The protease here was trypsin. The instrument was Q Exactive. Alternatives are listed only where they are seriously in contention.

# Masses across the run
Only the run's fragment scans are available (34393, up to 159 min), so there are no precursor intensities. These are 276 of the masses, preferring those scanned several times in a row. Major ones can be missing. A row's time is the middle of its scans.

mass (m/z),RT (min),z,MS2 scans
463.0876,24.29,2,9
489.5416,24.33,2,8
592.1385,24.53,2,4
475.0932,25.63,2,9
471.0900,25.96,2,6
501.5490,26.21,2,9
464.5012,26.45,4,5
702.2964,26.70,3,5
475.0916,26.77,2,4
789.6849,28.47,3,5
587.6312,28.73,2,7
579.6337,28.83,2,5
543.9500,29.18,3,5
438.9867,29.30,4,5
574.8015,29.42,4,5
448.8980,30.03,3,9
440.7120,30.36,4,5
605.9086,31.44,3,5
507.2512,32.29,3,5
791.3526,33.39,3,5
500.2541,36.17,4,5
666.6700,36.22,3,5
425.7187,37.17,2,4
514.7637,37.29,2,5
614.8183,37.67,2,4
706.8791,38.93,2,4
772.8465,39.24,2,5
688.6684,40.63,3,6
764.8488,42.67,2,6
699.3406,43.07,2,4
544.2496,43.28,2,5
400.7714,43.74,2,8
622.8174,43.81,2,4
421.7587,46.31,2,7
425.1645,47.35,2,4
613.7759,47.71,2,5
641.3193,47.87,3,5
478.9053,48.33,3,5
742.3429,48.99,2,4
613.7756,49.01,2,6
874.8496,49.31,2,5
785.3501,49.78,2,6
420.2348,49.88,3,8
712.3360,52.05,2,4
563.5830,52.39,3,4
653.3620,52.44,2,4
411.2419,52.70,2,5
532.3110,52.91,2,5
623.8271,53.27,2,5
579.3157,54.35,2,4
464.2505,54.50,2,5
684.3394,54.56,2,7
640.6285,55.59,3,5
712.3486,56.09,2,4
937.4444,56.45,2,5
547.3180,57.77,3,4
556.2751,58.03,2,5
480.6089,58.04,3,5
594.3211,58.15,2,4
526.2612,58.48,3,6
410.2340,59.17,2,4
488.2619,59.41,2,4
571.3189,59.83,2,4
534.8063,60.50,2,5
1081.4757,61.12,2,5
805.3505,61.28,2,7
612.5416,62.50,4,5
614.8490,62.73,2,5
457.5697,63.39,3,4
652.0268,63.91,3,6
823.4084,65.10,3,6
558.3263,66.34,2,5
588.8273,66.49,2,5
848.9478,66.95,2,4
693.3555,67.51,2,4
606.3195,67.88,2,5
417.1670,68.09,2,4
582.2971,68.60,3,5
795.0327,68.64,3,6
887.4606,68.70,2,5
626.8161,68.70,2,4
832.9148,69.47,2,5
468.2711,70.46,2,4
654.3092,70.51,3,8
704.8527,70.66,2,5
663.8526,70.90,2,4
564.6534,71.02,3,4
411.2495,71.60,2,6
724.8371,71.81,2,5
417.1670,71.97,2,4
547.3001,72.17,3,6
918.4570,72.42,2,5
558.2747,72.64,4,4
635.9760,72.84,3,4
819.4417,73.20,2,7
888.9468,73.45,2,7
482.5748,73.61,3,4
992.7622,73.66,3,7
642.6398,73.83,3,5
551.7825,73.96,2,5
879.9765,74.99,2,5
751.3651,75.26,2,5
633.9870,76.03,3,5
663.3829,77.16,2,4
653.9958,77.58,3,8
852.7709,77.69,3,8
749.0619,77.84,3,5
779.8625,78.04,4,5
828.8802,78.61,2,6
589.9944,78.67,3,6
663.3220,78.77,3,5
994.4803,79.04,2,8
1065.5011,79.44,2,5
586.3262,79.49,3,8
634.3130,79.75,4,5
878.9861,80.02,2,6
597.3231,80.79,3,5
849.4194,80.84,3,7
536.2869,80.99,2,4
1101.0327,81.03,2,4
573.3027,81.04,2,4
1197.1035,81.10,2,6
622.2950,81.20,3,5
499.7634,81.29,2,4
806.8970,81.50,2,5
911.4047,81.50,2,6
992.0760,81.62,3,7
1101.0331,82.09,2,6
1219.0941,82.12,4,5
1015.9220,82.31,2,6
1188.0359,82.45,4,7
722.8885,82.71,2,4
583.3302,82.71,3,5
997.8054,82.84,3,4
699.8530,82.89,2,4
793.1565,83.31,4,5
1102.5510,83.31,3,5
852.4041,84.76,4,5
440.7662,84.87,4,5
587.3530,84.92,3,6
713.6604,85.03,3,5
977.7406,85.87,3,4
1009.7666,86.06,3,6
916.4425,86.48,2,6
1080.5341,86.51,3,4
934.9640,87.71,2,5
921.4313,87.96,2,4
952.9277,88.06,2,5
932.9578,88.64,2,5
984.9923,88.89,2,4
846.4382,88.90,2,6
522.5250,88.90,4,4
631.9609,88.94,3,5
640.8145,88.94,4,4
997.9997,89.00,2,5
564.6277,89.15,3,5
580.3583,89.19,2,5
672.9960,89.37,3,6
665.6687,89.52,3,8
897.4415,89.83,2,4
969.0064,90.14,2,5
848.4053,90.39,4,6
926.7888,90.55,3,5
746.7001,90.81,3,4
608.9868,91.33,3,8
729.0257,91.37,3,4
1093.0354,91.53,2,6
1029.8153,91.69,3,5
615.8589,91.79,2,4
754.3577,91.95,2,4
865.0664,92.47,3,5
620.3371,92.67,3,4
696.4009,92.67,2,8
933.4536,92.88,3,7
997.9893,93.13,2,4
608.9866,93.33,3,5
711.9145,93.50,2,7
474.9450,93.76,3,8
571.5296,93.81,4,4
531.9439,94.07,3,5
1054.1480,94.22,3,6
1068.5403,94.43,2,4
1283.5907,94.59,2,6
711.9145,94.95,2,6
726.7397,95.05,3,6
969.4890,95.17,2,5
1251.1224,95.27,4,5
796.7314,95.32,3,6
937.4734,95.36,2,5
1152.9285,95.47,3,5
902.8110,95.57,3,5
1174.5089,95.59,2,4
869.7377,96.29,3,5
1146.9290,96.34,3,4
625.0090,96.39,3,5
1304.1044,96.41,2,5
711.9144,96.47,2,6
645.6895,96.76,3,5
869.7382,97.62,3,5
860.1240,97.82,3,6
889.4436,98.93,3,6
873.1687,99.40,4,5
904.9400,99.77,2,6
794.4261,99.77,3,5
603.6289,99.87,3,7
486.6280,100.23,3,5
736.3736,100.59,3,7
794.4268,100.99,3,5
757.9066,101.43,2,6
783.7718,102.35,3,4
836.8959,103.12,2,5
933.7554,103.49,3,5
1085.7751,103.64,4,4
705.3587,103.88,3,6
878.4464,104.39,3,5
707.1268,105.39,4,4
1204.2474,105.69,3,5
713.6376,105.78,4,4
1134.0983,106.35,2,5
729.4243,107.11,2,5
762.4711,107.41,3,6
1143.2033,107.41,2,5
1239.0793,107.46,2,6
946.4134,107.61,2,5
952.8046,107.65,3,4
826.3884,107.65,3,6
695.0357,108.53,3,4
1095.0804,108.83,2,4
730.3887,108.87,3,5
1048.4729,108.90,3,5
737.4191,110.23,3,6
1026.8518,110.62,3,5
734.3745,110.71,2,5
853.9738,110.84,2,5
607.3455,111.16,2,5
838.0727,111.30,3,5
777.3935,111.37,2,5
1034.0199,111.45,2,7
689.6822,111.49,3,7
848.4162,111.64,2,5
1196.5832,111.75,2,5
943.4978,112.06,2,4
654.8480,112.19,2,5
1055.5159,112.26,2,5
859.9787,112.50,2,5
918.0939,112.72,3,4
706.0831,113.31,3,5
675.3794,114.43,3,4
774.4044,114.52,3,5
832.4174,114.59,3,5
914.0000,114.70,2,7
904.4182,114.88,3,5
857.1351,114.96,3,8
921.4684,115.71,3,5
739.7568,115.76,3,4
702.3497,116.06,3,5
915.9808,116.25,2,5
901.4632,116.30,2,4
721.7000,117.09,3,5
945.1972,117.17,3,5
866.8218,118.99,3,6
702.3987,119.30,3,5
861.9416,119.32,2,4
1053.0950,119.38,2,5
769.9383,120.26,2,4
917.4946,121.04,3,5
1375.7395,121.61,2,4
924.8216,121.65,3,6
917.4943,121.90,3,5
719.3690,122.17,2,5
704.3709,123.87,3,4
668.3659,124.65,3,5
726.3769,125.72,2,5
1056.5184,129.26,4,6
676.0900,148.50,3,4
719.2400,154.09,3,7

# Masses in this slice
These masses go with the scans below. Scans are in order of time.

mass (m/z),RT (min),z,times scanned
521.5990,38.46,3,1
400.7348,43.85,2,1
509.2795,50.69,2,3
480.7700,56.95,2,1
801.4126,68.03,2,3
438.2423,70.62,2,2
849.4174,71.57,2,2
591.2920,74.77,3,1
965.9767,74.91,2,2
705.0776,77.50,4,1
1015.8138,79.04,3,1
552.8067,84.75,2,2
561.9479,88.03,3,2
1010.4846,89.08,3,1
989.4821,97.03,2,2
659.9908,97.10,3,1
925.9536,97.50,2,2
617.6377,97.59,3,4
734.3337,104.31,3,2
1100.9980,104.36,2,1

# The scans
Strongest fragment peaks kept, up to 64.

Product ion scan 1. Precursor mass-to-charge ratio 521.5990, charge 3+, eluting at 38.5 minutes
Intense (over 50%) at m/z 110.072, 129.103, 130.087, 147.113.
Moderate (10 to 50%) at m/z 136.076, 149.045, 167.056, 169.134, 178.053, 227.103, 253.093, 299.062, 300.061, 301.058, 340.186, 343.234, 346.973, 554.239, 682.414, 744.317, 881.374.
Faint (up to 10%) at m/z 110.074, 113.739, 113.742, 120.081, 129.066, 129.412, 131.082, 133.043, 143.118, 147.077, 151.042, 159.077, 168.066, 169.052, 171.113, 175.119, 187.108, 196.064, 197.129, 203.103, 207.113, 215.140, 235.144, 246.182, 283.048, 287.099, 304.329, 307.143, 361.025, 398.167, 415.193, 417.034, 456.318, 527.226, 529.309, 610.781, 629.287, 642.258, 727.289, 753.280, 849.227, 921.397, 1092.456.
Potential peptides:
* KGNDVDDHPEIPVK [0.99]
Fragment assignments: {"imm(H)": 110.072, "y1-H2O": 129.103, "y1-NH3": 130.087, "y1": 147.113, "int PV-CO": 169.134, "int PV": 197.129, "int PE": 227.103, "y2": 246.182, "int DH": 253.093, "int GND": 287.099, "int PEI": 340.186, "y3": 343.234, "b4-NH3": 398.167, "b4": 415.193, "y4": 456.318, "b10(2+)": 554.239, "b11(2+)": 610.781, "b6": 629.287, "y6": 682.414, "b7-NH3": 727.289, "b7": 744.317, "b8": 881.374}

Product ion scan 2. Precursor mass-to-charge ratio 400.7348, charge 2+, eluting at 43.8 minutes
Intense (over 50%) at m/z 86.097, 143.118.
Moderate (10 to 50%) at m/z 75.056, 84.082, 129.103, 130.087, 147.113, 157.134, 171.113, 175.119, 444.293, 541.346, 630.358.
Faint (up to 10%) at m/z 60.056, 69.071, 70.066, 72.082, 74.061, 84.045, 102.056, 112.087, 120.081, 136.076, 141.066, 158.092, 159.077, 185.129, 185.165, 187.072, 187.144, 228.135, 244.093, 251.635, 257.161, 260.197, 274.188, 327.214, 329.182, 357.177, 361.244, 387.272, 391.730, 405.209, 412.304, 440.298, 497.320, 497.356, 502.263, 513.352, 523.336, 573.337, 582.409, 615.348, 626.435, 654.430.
Potential peptides:
* GIGEGIVR [0.95]
Fragment assignments: {"imm(V)": 72.082, "imm(E-H2O)": 84.045, "imm(L/I)": 86.097, "imm(E)": 102.056, "imm(R-NH3)": 112.087, "a2": 143.118, "y1-NH3": 158.092, "int GE-CO": 159.077, "b2": 171.113, "y1": 175.119, "int GE": 187.072, "b3": 228.135, "int GEG": 244.093, "y2-NH3": 257.161, "y2": 274.188, "a4": 329.182, "b4": 357.177, "y3": 387.272, "parent-H2O(2+)": 391.730, "y4": 444.293, "y5": 573.337, "y6": 630.358}

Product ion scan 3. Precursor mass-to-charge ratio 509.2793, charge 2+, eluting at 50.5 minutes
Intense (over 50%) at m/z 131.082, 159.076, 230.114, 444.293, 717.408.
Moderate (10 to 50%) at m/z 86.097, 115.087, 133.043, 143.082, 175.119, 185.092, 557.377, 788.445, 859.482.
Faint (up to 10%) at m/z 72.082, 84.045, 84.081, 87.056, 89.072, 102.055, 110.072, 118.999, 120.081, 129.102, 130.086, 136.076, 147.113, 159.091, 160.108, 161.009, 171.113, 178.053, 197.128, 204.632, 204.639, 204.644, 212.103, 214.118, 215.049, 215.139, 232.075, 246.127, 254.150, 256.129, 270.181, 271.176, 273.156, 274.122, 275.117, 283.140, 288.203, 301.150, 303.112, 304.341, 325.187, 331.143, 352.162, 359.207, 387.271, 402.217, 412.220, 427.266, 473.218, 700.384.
Potential peptides:
* SAAAC(cam)LGVIR [0.99]
Fragment assignments: {"imm(V)": 72.082, "imm(L/I)": 86.097, "int AA-CO": 115.087, "a2": 131.082, "imm(C(cam))": 133.043, "int AA": 143.082, "b2": 159.076, "int LG": 171.113, "y1": 175.119, "b3-H2O": 212.103, "int AAA": 214.118, "b3": 230.114, "int AC(cam)": 232.075, "int C(cam)L-CO": 246.127, "int LGV": 270.181, "y2-NH3": 271.176, "a4": 273.156, "int C(cam)L": 274.122, "b4-H2O": 283.140, "y2": 288.203, "b4": 301.150, "int AAC(cam)": 303.112, "int C(cam)LG": 331.143, "y6(2+)": 359.207, "y3": 387.271, "y4-NH3": 427.266, "y4": 444.293, "y5": 557.377, "y6-NH3": 700.384, "y6": 717.408, "y7": 788.445, "y8": 859.482}

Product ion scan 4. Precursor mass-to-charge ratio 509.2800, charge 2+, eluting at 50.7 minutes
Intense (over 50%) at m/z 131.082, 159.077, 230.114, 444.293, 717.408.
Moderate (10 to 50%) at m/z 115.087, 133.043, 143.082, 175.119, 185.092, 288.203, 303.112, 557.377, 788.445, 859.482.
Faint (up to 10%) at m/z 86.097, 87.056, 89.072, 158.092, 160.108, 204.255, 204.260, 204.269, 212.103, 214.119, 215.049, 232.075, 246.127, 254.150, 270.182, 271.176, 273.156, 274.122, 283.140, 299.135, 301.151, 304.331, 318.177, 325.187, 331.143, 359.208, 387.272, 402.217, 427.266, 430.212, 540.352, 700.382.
The same precursor as scan 3 and at about the same time. Shared peaks include scan 3's y2, y3, y4, y5, y6, y6(2+), y7 and y8.
Potential peptides:
* SAAAC(cam)LGVIR [0.99]
Fragment assignments: {"imm(L/I)": 86.097, "int AA-CO": 115.087, "a2": 131.082, "imm(C(cam))": 133.043, "int AA": 143.082, "y1-NH3": 158.092, "b2": 159.077, "y1": 175.119, "b3-H2O": 212.103, "int AAA": 214.119, "b3": 230.114, "int AC(cam)": 232.075, "int C(cam)L-CO": 246.127, "int LGV": 270.182, "y2-NH3": 271.176, "a4": 273.156, "int C(cam)L": 274.122, "b4-H2O": 283.140, "y2": 288.203, "b4": 301.151, "int AAC(cam)": 303.112, "int C(cam)LG": 331.143, "y6(2+)": 359.208, "y3": 387.272, "y4-NH3": 427.266, "int C(cam)LGV": 430.212, "y4": 444.293, "y5-NH3": 540.352, "y5": 557.377, "y6-NH3": 700.382, "y6": 717.408, "y7": 788.445, "y8": 859.482}

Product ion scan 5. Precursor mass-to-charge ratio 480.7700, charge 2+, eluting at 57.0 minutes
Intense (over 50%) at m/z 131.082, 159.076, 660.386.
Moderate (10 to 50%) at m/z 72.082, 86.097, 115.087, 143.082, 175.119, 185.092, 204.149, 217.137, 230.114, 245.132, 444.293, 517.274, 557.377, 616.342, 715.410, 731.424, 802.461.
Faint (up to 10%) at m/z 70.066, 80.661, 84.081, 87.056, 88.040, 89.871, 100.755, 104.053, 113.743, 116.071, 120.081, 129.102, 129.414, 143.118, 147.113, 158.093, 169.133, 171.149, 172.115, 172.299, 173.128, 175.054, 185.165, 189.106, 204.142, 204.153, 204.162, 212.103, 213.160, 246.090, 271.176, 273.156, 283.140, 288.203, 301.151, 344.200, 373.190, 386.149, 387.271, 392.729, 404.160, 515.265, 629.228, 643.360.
Compared with scan 3, this peptide measures about 57.02 Da lighter. Shared peaks include scan 3's b2, b3, b4, y1, y2, y3, y4 and y5. Moved by the same mass: scan 3's y6 to 660.386, y7 to 731.424, y8 to 802.461.
Potential peptides:
* SAAACLGVIR [0.99]
Fragment assignments: {"imm(V)": 72.082, "imm(L/I)": 86.097, "int AA-CO": 115.087, "a2": 131.082, "int AA": 143.082, "y1-NH3": 158.093, "b2": 159.076, "int AC": 175.054, "y1": 175.119, "int VI-CO": 185.165, "b3-H2O": 212.103, "int VI": 213.160, "b3": 230.114, "int AAC": 246.090, "y2-NH3": 271.176, "a4": 273.156, "b4-H2O": 283.140, "y2": 288.203, "b4": 301.151, "int CLGV": 373.190, "b5-H2O": 386.149, "y3": 387.271, "b5": 404.160, "y4": 444.293, "y5": 557.377, "y6-NH3": 643.360, "y6": 660.386, "y7": 731.424, "y8": 802.461}

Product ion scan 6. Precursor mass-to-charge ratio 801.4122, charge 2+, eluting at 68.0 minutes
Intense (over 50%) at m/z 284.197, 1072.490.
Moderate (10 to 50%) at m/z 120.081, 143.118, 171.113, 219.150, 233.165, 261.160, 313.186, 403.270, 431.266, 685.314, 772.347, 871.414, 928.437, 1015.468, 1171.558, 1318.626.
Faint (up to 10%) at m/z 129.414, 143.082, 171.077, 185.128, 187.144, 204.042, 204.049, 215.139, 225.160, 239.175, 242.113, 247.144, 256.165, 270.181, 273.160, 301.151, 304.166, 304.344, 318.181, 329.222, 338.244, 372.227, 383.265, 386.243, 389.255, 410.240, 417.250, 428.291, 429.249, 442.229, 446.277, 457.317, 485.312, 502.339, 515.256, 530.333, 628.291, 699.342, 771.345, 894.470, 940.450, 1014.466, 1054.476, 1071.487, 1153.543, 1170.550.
Potential peptides: none found

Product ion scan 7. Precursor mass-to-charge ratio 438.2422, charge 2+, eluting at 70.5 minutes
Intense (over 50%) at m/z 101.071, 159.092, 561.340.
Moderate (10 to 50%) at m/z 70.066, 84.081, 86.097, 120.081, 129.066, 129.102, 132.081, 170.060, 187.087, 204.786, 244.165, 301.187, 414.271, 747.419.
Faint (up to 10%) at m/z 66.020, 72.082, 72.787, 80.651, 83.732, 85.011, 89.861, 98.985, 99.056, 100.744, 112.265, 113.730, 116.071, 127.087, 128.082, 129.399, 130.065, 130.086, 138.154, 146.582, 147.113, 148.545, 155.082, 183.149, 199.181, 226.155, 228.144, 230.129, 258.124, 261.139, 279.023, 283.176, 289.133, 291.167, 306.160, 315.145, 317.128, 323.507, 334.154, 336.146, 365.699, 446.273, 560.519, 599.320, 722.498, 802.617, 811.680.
Potential peptides:
* GAWFLGPK [0.99]
Fragment assignments: {"imm(P)": 70.066, "imm(K-NH3)": 84.081, "imm(L/I)": 86.097, "a2": 101.071, "imm(F)": 120.081, "int GP-CO": 127.087, "b2": 129.066, "y1-H2O": 129.102, "y1-NH3": 130.086, "y1": 147.113, "int GP": 155.082, "imm(W)": 159.092, "y2-H2O": 226.155, "int AW-CO": 230.129, "y2": 244.165, "int AW": 258.124, "y3-H2O": 283.176, "y3": 301.187, "int WF-CO": 306.160, "b3": 315.145, "int WF": 334.154, "y6-NH3(2+)": 365.699, "y4": 414.271, "y5": 561.340, "y6": 747.419}

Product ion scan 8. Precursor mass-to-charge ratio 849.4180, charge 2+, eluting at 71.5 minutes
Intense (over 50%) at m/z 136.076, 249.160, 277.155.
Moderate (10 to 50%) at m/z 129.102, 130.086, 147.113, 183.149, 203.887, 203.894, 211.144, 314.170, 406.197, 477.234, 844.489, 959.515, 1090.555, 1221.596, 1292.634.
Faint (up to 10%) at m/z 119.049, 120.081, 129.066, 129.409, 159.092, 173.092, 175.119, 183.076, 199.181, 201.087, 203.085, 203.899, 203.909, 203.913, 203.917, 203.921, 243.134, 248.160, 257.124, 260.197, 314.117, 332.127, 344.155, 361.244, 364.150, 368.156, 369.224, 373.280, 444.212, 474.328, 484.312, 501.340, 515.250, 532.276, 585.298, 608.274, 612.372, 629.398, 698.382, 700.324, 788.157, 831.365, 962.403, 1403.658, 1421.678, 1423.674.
Potential peptides:
* YLEAMMDSQQQLIK [0.99]
Fragment assignments: {"y1-H2O": 129.102, "y1-NH3": 130.086, "imm(Y)": 136.076, "y1": 147.113, "int EA-CO": 173.092, "int EA-H2O": 183.076, "int EA": 201.087, "int AM": 203.085, "int LE": 243.134, "a2": 249.160, "int QQ": 257.124, "y2": 260.197, "b2": 277.155, "int EAM-H2O": 314.117, "int LEA": 314.170, "int EAM": 332.127, "int SQQ": 344.155, "y3": 373.280, "b3": 406.197, "b4": 477.234, "y4-NH3": 484.312, "y4": 501.340, "b5": 608.274, "y5-NH3": 612.372, "y5": 629.398, "y7": 844.489, "y8": 959.515, "y9": 1090.555, "y10": 1221.596, "y11": 1292.634, "y12-H2O": 1403.658, "y12": 1421.678}

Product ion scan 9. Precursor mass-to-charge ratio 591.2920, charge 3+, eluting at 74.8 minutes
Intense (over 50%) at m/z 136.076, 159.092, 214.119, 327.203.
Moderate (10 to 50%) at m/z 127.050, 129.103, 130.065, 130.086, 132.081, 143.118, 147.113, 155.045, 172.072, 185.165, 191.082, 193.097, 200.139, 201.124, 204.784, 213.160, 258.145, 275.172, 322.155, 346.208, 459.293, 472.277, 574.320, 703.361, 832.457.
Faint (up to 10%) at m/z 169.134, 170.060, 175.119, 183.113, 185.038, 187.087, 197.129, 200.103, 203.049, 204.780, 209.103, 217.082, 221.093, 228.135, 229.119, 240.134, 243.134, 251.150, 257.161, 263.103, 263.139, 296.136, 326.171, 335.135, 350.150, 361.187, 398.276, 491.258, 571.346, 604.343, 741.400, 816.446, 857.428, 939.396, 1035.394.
Potential peptides:
* GNNSAHLFDLEDLAQK [0.99]
Fragment assignments: {"y1-H2O": 129.103, "y1-NH3": 130.086, "y1": 147.113, "b2-NH3": 155.045, "b2": 172.072, "y2-H2O": 257.161, "y2-NH3": 258.145, "y2": 275.172, "y3": 346.208, "y4": 459.293, "y5": 574.320, "y6": 703.361, "y7": 816.446, "b9-NH3": 939.396}

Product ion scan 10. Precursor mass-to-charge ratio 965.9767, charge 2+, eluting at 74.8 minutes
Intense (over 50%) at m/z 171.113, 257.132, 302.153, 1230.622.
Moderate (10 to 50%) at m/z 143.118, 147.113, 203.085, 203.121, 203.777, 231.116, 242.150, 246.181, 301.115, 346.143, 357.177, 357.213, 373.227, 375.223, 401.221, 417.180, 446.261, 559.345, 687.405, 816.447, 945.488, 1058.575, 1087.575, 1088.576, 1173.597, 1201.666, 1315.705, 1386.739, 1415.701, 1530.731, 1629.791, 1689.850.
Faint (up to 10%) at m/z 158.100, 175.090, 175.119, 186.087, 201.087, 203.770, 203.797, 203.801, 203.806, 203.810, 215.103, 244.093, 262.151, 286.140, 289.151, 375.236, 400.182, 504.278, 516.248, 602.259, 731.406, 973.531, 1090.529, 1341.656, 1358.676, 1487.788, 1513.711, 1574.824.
Potential peptides: unidentified

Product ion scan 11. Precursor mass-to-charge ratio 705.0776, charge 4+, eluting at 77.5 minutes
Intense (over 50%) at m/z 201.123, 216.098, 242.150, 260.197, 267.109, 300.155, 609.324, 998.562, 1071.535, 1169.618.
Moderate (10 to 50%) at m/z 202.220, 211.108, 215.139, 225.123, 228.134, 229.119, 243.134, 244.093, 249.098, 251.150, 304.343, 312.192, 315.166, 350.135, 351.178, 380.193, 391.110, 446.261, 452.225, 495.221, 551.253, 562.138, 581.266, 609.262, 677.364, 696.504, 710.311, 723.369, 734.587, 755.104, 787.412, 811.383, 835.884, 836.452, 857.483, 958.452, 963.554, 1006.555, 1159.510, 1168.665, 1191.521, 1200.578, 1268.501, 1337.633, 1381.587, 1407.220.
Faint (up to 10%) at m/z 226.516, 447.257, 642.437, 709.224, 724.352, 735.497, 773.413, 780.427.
Potential peptides:
* VTNVHEEAQEDDIHELFSDYGEIK [0.90]
Fragment assignments: {"b2": 201.123, "y2": 260.197, "int GEI": 300.155, "b3": 315.166, "int FSD": 350.135, "int NVH": 351.178, "int IHE": 380.193, "y4": 446.261, "int TNVH": 452.225, "int VHEE": 495.221, "y5": 609.324, "y6": 724.352, "y7": 811.383, "y8": 958.452, "y9": 1071.535, "y10": 1200.578, "y11": 1337.633}

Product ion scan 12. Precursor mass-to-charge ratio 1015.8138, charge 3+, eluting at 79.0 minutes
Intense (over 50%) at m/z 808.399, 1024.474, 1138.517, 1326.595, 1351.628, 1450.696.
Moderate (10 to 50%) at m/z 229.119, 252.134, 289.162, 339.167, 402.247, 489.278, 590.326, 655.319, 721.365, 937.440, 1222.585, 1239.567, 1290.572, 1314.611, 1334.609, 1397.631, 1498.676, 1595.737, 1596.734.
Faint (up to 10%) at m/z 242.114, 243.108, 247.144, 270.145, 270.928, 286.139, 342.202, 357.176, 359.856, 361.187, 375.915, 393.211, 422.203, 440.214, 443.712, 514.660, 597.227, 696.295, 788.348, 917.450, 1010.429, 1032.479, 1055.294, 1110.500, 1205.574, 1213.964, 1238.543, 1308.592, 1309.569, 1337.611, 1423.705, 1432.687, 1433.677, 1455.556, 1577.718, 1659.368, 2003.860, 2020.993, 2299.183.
Potential peptides:
* LDLWNLNHDTEVPTASTNSESMTSLNR [0.99]
Fragment assignments: {"b2": 229.119, "int PTA-H2O": 252.134, "int PTA": 270.145, "y2": 289.162, "b3": 342.202, "int PTAS": 357.176, "y6(2+)": 361.187, "y3": 402.247, "y4": 489.278, "y5": 590.326, "y6": 721.365, "y7": 808.399, "y8": 937.440, "y9": 1024.474, "y10": 1138.517, "b10": 1222.585, "y11": 1239.567, "y12-H2O": 1308.592, "y12-NH3": 1309.569, "y12": 1326.595, "b11-NH3": 1334.609, "b11": 1351.628, "y13": 1397.631, "b12-H2O": 1432.687, "b12-NH3": 1433.677, "b12": 1450.696, "y14": 1498.676, "y15-H2O": 1577.718, "y15": 1595.737, "y15 M+1": 1596.734}

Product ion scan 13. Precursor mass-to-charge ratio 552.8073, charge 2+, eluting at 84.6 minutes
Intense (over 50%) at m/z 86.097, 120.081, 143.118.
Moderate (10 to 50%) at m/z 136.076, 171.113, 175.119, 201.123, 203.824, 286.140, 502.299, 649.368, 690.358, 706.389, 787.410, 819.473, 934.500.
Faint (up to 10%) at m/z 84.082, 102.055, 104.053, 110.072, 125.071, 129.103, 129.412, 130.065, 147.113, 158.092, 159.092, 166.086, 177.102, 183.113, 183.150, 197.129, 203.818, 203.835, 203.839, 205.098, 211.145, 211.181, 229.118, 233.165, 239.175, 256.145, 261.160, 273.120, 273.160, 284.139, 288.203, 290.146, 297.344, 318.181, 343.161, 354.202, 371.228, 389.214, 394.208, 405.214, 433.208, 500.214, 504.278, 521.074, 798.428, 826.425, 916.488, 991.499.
Potential peptides:
* GIDLGFIVDR [0.99]
Fragment assignments: {"imm(L/I)": 86.097, "imm(F)": 120.081, "a2": 143.118, "y1-NH3": 158.092, "b2": 171.113, "y1": 175.119, "int GF-CO": 177.102, "int ID-CO": 201.123, "int GF": 205.098, "int ID": 229.118, "int FI-CO": 233.165, "int FI": 261.160, "y2-NH3": 273.120, "b3": 286.140, "y2": 290.146, "int LGF": 318.181, "y3": 389.214, "int DLGF": 433.208, "y4": 502.299, "y5": 649.368, "y6": 706.389, "y7": 819.473, "y8-H2O": 916.488, "y8": 934.500}

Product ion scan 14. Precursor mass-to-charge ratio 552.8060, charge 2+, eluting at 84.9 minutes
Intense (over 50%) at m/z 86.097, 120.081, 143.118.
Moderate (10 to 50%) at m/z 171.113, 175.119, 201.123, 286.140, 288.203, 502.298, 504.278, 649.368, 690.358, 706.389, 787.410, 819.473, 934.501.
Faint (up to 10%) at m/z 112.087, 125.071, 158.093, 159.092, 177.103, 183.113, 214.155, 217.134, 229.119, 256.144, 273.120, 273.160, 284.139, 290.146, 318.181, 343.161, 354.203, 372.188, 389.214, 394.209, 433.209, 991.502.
Same precursor as scan 13 and at about the same time. The peaks in common include that scan's y1, y2, y3, y4, y5, y6, y7 and y8.
Potential peptides:
* GIDLGFIVDR [0.99]
Fragment assignments: {"imm(L/I)": 86.097, "imm(R-NH3)": 112.087, "imm(F)": 120.081, "a2": 143.118, "y1-NH3": 158.093, "b2": 171.113, "y1": 175.119, "int ID-CO": 201.123, "int ID": 229.119, "y2-NH3": 273.120, "b3": 286.140, "y2": 290.146, "int LGF": 318.181, "y3-NH3": 372.188, "y3": 389.214, "int DLGF": 433.209, "y4": 502.298, "y5": 649.368, "y6": 706.389, "y7": 819.473, "y8": 934.501}

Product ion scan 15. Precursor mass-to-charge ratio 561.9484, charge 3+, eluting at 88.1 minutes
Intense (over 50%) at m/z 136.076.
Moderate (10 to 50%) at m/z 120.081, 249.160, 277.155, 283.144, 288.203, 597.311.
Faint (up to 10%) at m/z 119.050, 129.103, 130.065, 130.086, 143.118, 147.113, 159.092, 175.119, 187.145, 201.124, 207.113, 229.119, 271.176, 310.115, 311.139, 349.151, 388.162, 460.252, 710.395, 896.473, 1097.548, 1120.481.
Potential peptides:
* YLYFSNWLHGDIR [0.99]
Fragment assignments: {"imm(F)": 120.081, "imm(Y)": 136.076, "imm(W)": 159.092, "y1": 175.119, "int DI-CO": 201.124, "int DI": 229.119, "a2": 249.160, "y2-NH3": 271.176, "b2": 277.155, "int YF-CO": 283.144, "y2": 288.203, "int HGD": 310.115, "int YF": 311.139, "int FSN": 349.151, "int SNW": 388.162, "y4": 460.252, "y5": 597.311, "y6": 710.395, "y7": 896.473, "y9": 1097.548}

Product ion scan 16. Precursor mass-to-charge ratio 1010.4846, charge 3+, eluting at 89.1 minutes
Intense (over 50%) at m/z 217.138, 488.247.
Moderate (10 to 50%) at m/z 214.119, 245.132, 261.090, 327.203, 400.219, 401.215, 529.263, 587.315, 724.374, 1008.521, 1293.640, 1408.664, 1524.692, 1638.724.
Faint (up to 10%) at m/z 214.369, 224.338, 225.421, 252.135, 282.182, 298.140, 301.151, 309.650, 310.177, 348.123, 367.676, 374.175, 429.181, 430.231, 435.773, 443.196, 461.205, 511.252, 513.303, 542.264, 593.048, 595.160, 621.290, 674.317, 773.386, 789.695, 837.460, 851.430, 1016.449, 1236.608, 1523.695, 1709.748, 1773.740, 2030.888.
Potential peptides:
* IMESVNVIIGTYADDDGPMGNIHVSPER [0.99]
Fragment assignments: {"int VN": 214.119, "a2": 217.138, "b2": 245.132, "int ME": 261.090, "int SVN": 301.151, "int NVI": 327.203, "int MES": 348.123, "b3": 374.175, "int SVNV": 400.219, "y3": 401.215, "b4-H2O": 443.196, "b4": 461.205, "y4": 488.247, "b5-H2O": 542.264, "y5": 587.315, "b6": 674.317, "y6": 724.374, "b7": 773.386, "y7": 837.460, "y9": 1008.521, "y11": 1236.608, "y12": 1293.640, "y13": 1408.664, "y14": 1523.695, "y14 M+1": 1524.692, "y15": 1638.724, "y16": 1709.748, "y19": 2030.888}

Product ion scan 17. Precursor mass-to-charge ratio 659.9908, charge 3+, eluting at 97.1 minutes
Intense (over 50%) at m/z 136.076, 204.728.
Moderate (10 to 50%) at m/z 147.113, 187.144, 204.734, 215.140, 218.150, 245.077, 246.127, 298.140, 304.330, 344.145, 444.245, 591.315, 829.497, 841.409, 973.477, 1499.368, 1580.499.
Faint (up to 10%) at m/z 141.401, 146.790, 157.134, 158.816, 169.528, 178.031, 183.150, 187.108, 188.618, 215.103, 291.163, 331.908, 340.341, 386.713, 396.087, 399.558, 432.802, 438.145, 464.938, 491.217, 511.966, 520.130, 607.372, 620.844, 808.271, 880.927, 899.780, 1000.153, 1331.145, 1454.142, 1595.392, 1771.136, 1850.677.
Potential peptides:
* VDELSVMTYVSYFPEAK [0.90]
Fragment assignments: {"imm(Y)": 136.076, "y1": 147.113, "a2": 187.108, "b2": 215.103, "y2": 218.150, "int PEA": 298.140, "b3": 344.145, "y4": 444.245, "y5": 591.315, "y7": 841.409}

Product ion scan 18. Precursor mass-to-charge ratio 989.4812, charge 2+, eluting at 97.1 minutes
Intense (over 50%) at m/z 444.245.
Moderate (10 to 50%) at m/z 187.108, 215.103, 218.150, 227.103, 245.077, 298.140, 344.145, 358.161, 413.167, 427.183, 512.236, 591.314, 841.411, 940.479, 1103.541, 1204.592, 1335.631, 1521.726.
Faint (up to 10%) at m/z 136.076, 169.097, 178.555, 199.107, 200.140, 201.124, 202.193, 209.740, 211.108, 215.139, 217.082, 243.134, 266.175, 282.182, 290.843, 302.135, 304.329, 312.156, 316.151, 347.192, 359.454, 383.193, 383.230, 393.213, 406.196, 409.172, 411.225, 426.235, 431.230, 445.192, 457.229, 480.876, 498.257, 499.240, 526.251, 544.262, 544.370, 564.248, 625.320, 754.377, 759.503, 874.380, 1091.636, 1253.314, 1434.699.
Same neutral mass as scan 17, in a different charge state and at about the same time. Recurring here: that scan's b2, b3, y2, y4, y5 and y7.
Potential peptides:
* VDELSVMTYVSYFPEAK [0.99]
Fragment assignments: {"imm(Y)": 136.076, "a2": 187.108, "int PE-CO": 199.107, "y2-H2O": 200.140, "y2-NH3": 201.124, "b2": 215.103, "int EL-CO": 215.139, "int DE-CO": 217.082, "y2": 218.150, "int PE": 227.103, "int EL": 243.134, "int DE": 245.077, "int PEA": 298.140, "a3": 316.151, "b3": 344.145, "y3": 347.192, "int DEL": 358.161, "y4-H2O": 426.235, "int LSVM": 431.230, "y4": 444.245, "int DELS": 445.192, "b4": 457.229, "b5-H2O": 526.251, "b5": 544.262, "y5": 591.314, "b6-H2O": 625.320, "y6": 754.377, "y7": 841.411, "y8": 940.479, "y9": 1103.541, "y10": 1204.592, "y11": 1335.631, "y12": 1434.699, "y13": 1521.726}

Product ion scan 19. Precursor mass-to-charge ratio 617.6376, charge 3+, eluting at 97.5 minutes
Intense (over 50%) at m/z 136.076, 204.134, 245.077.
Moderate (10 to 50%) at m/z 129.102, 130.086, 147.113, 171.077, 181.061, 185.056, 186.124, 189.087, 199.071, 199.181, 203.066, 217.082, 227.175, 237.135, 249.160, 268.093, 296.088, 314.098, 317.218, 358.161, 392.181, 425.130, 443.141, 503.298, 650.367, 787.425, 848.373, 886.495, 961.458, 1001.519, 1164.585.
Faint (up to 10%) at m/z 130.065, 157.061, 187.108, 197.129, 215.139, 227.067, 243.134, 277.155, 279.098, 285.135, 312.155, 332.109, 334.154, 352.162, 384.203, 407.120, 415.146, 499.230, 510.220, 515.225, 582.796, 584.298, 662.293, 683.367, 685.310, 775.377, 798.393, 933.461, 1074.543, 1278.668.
Potential peptides:
* ESDELLYDVHFWIGK [0.99]
Fragment assignments: {"y1-H2O": 129.102, "y1-NH3": 130.086, "imm(Y)": 136.076, "y1": 147.113, "int SD-H2O": 185.056, "y2-H2O": 186.124, "y2-NH3": 187.108, "a2": 189.087, "b2-H2O": 199.071, "int LL-CO": 199.181, "int SD": 203.066, "y2": 204.134, "int EL-CO": 215.139, "b2": 217.082, "int DE-H2O": 227.067, "int LL": 227.175, "int VH": 237.135, "int EL": 243.134, "int DE": 245.077, "int LY-CO": 249.160, "int LY": 277.155, "int YD": 279.098, "int HF": 285.135, "b3-H2O": 314.098, "y3": 317.218, "b3": 332.109, "int FW": 334.154, "int DVH": 352.162, "int DEL": 358.161, "int VHF": 384.203, "int LYD": 392.181, "b4-H2O": 443.141, "int DVHF": 499.230, "y4": 503.298, "int YDVH": 515.225, "y9(2+)": 582.796, "int HFWI": 584.298, "y5": 650.367, "y6": 787.425, "y7": 886.495, "y8": 1001.519, "y9": 1164.585}

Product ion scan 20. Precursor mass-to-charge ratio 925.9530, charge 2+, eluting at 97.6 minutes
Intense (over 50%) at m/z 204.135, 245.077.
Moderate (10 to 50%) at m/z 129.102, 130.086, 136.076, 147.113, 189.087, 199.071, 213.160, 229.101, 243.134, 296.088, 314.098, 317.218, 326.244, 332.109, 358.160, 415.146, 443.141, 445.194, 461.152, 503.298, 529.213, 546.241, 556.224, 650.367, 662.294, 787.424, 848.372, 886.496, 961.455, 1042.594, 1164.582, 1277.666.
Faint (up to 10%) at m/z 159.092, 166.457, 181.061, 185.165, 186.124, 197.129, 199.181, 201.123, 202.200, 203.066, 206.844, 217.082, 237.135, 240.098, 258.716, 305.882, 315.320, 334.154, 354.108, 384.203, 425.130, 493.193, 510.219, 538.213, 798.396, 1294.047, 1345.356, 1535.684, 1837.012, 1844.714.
Same neutral mass as scan 19, in a different charge state and at about the same time. Recurring here: that scan's y1, y2, y3, y4, y5, y6, y7 and y9.
Potential peptides:
* ESDELLYDVHFWIGK [0.99]
Fragment assignments: {"y1-H2O": 129.102, "y1-NH3": 130.086, "imm(Y)": 136.076, "y1": 147.113, "imm(W)": 159.092, "y2-H2O": 186.124, "a2": 189.087, "b2-H2O": 199.071, "int SD": 203.066, "y2": 204.135, "b2": 217.082, "int VH": 237.135, "int EL": 243.134, "int DE": 245.077, "b3-H2O": 314.098, "y3": 317.218, "b3": 332.109, "int FW": 334.154, "int DEL": 358.160, "int VHF": 384.203, "b4-H2O": 443.141, "int SDEL": 445.194, "b4": 461.152, "y4": 503.298, "b5-H2O": 556.224, "y5": 650.367, "y6": 787.424, "y7": 886.496, "y9": 1164.582, "y10": 1277.666}

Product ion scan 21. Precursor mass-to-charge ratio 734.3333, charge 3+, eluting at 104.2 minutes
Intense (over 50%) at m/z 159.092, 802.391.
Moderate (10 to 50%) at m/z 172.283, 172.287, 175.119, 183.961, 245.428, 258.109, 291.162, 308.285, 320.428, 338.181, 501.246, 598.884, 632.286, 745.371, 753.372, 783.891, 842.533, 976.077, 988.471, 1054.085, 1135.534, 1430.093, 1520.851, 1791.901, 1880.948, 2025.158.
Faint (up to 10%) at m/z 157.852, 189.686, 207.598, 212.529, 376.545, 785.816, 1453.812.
Potential peptides:
* FQC(cam)LAEESTFWGLMYYR [0.99]
Fragment assignments: {"imm(W)": 159.092, "y1": 175.119, "y2": 338.181, "y3": 501.246, "y4": 632.286, "y5": 745.371, "y6": 802.391, "y7": 988.471, "y8": 1135.534}

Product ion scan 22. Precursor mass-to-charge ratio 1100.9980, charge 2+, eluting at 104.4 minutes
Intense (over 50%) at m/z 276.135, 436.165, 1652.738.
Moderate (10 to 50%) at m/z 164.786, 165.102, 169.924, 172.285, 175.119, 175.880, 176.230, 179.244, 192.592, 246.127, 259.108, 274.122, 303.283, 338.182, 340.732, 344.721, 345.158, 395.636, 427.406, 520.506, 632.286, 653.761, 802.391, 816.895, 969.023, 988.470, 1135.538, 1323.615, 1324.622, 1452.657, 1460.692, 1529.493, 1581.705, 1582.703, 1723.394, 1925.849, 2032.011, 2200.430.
The same neutral mass as scan 21, in a different charge state and at about the same time. The peaks in common include that scan's y1, y2, y4, y6, y7 and y8.
Potential peptides:
* FQC(cam)LAEESTFWGLMYYR [0.99]
Fragment assignments: {"y1": 175.119, "int C(cam)L-CO": 246.127, "b2-NH3": 259.108, "int C(cam)L": 274.122, "b2": 276.135, "y2": 338.182, "int C(cam)LA": 345.158, "b3": 436.165, "y4": 632.286, "y6": 802.391, "y7": 988.470, "y8": 1135.538, "y10": 1323.615, "y10 M+1": 1324.622, "y11": 1452.657, "y12": 1581.705, "y12 M+1": 1582.703, "y13": 1652.738, "y15": 1925.849}

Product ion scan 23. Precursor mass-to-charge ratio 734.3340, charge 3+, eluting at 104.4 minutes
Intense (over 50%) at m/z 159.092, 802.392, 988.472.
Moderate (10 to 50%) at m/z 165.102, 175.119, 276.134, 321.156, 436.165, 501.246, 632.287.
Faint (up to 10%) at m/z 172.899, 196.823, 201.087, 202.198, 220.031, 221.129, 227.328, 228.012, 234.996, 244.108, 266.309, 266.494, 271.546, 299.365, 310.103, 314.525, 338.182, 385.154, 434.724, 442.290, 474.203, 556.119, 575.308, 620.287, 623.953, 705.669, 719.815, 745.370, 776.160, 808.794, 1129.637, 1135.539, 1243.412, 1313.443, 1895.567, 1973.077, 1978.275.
Same neutral mass as scan 22, at another charge and at about the same time. Recurring here: scan 22's b2, b3, y1, y2, y4, y6, y7 and y8.
Potential peptides:
* FQC(cam)LAEESTFWGLMYYR [0.99]
Fragment assignments: {"imm(W)": 159.092, "y1": 175.119, "int AE": 201.087, "int WG": 244.108, "b2": 276.134, "y2-NH3": 321.156, "y2": 338.182, "b3": 436.165, "int C(cam)LAE": 474.203, "y3": 501.246, "b5": 620.287, "y4": 632.287, "y5": 745.370, "y6": 802.392, "y7": 988.472, "y8": 1135.539}

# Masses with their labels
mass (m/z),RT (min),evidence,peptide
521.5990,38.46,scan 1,KGNDVDDHPEIPVK
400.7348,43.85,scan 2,GIGEGIVR
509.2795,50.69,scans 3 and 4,SAAAC(cam)LGVIR
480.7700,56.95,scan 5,SAAACLGVIR
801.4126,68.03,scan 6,no label
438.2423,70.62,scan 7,GAWFLGPK
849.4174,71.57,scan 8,YLEAMMDSQQQLIK
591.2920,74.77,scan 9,GNNSAHLFDLEDLAQK
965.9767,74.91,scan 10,no label
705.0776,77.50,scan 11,VTNVHEEAQEDDIHELFSDYGEIK
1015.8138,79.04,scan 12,LDLWNLNHDTEVPTASTNSESMTSLNR
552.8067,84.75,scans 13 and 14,GIDLGFIVDR
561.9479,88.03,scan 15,YLYFSNWLHGDIR
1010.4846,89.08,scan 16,IMESVNVIIGTYADDDGPMGNIHVSPER
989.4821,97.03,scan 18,VDELSVMTYVSYFPEAK
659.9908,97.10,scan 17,VDELSVMTYVSYFPEAK
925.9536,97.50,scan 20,ESDELLYDVHFWIGK
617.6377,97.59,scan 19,ESDELLYDVHFWIGK
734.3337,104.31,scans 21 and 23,FQC(cam)LAEESTFWGLMYYR
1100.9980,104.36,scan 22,FQC(cam)LAEESTFWGLMYYR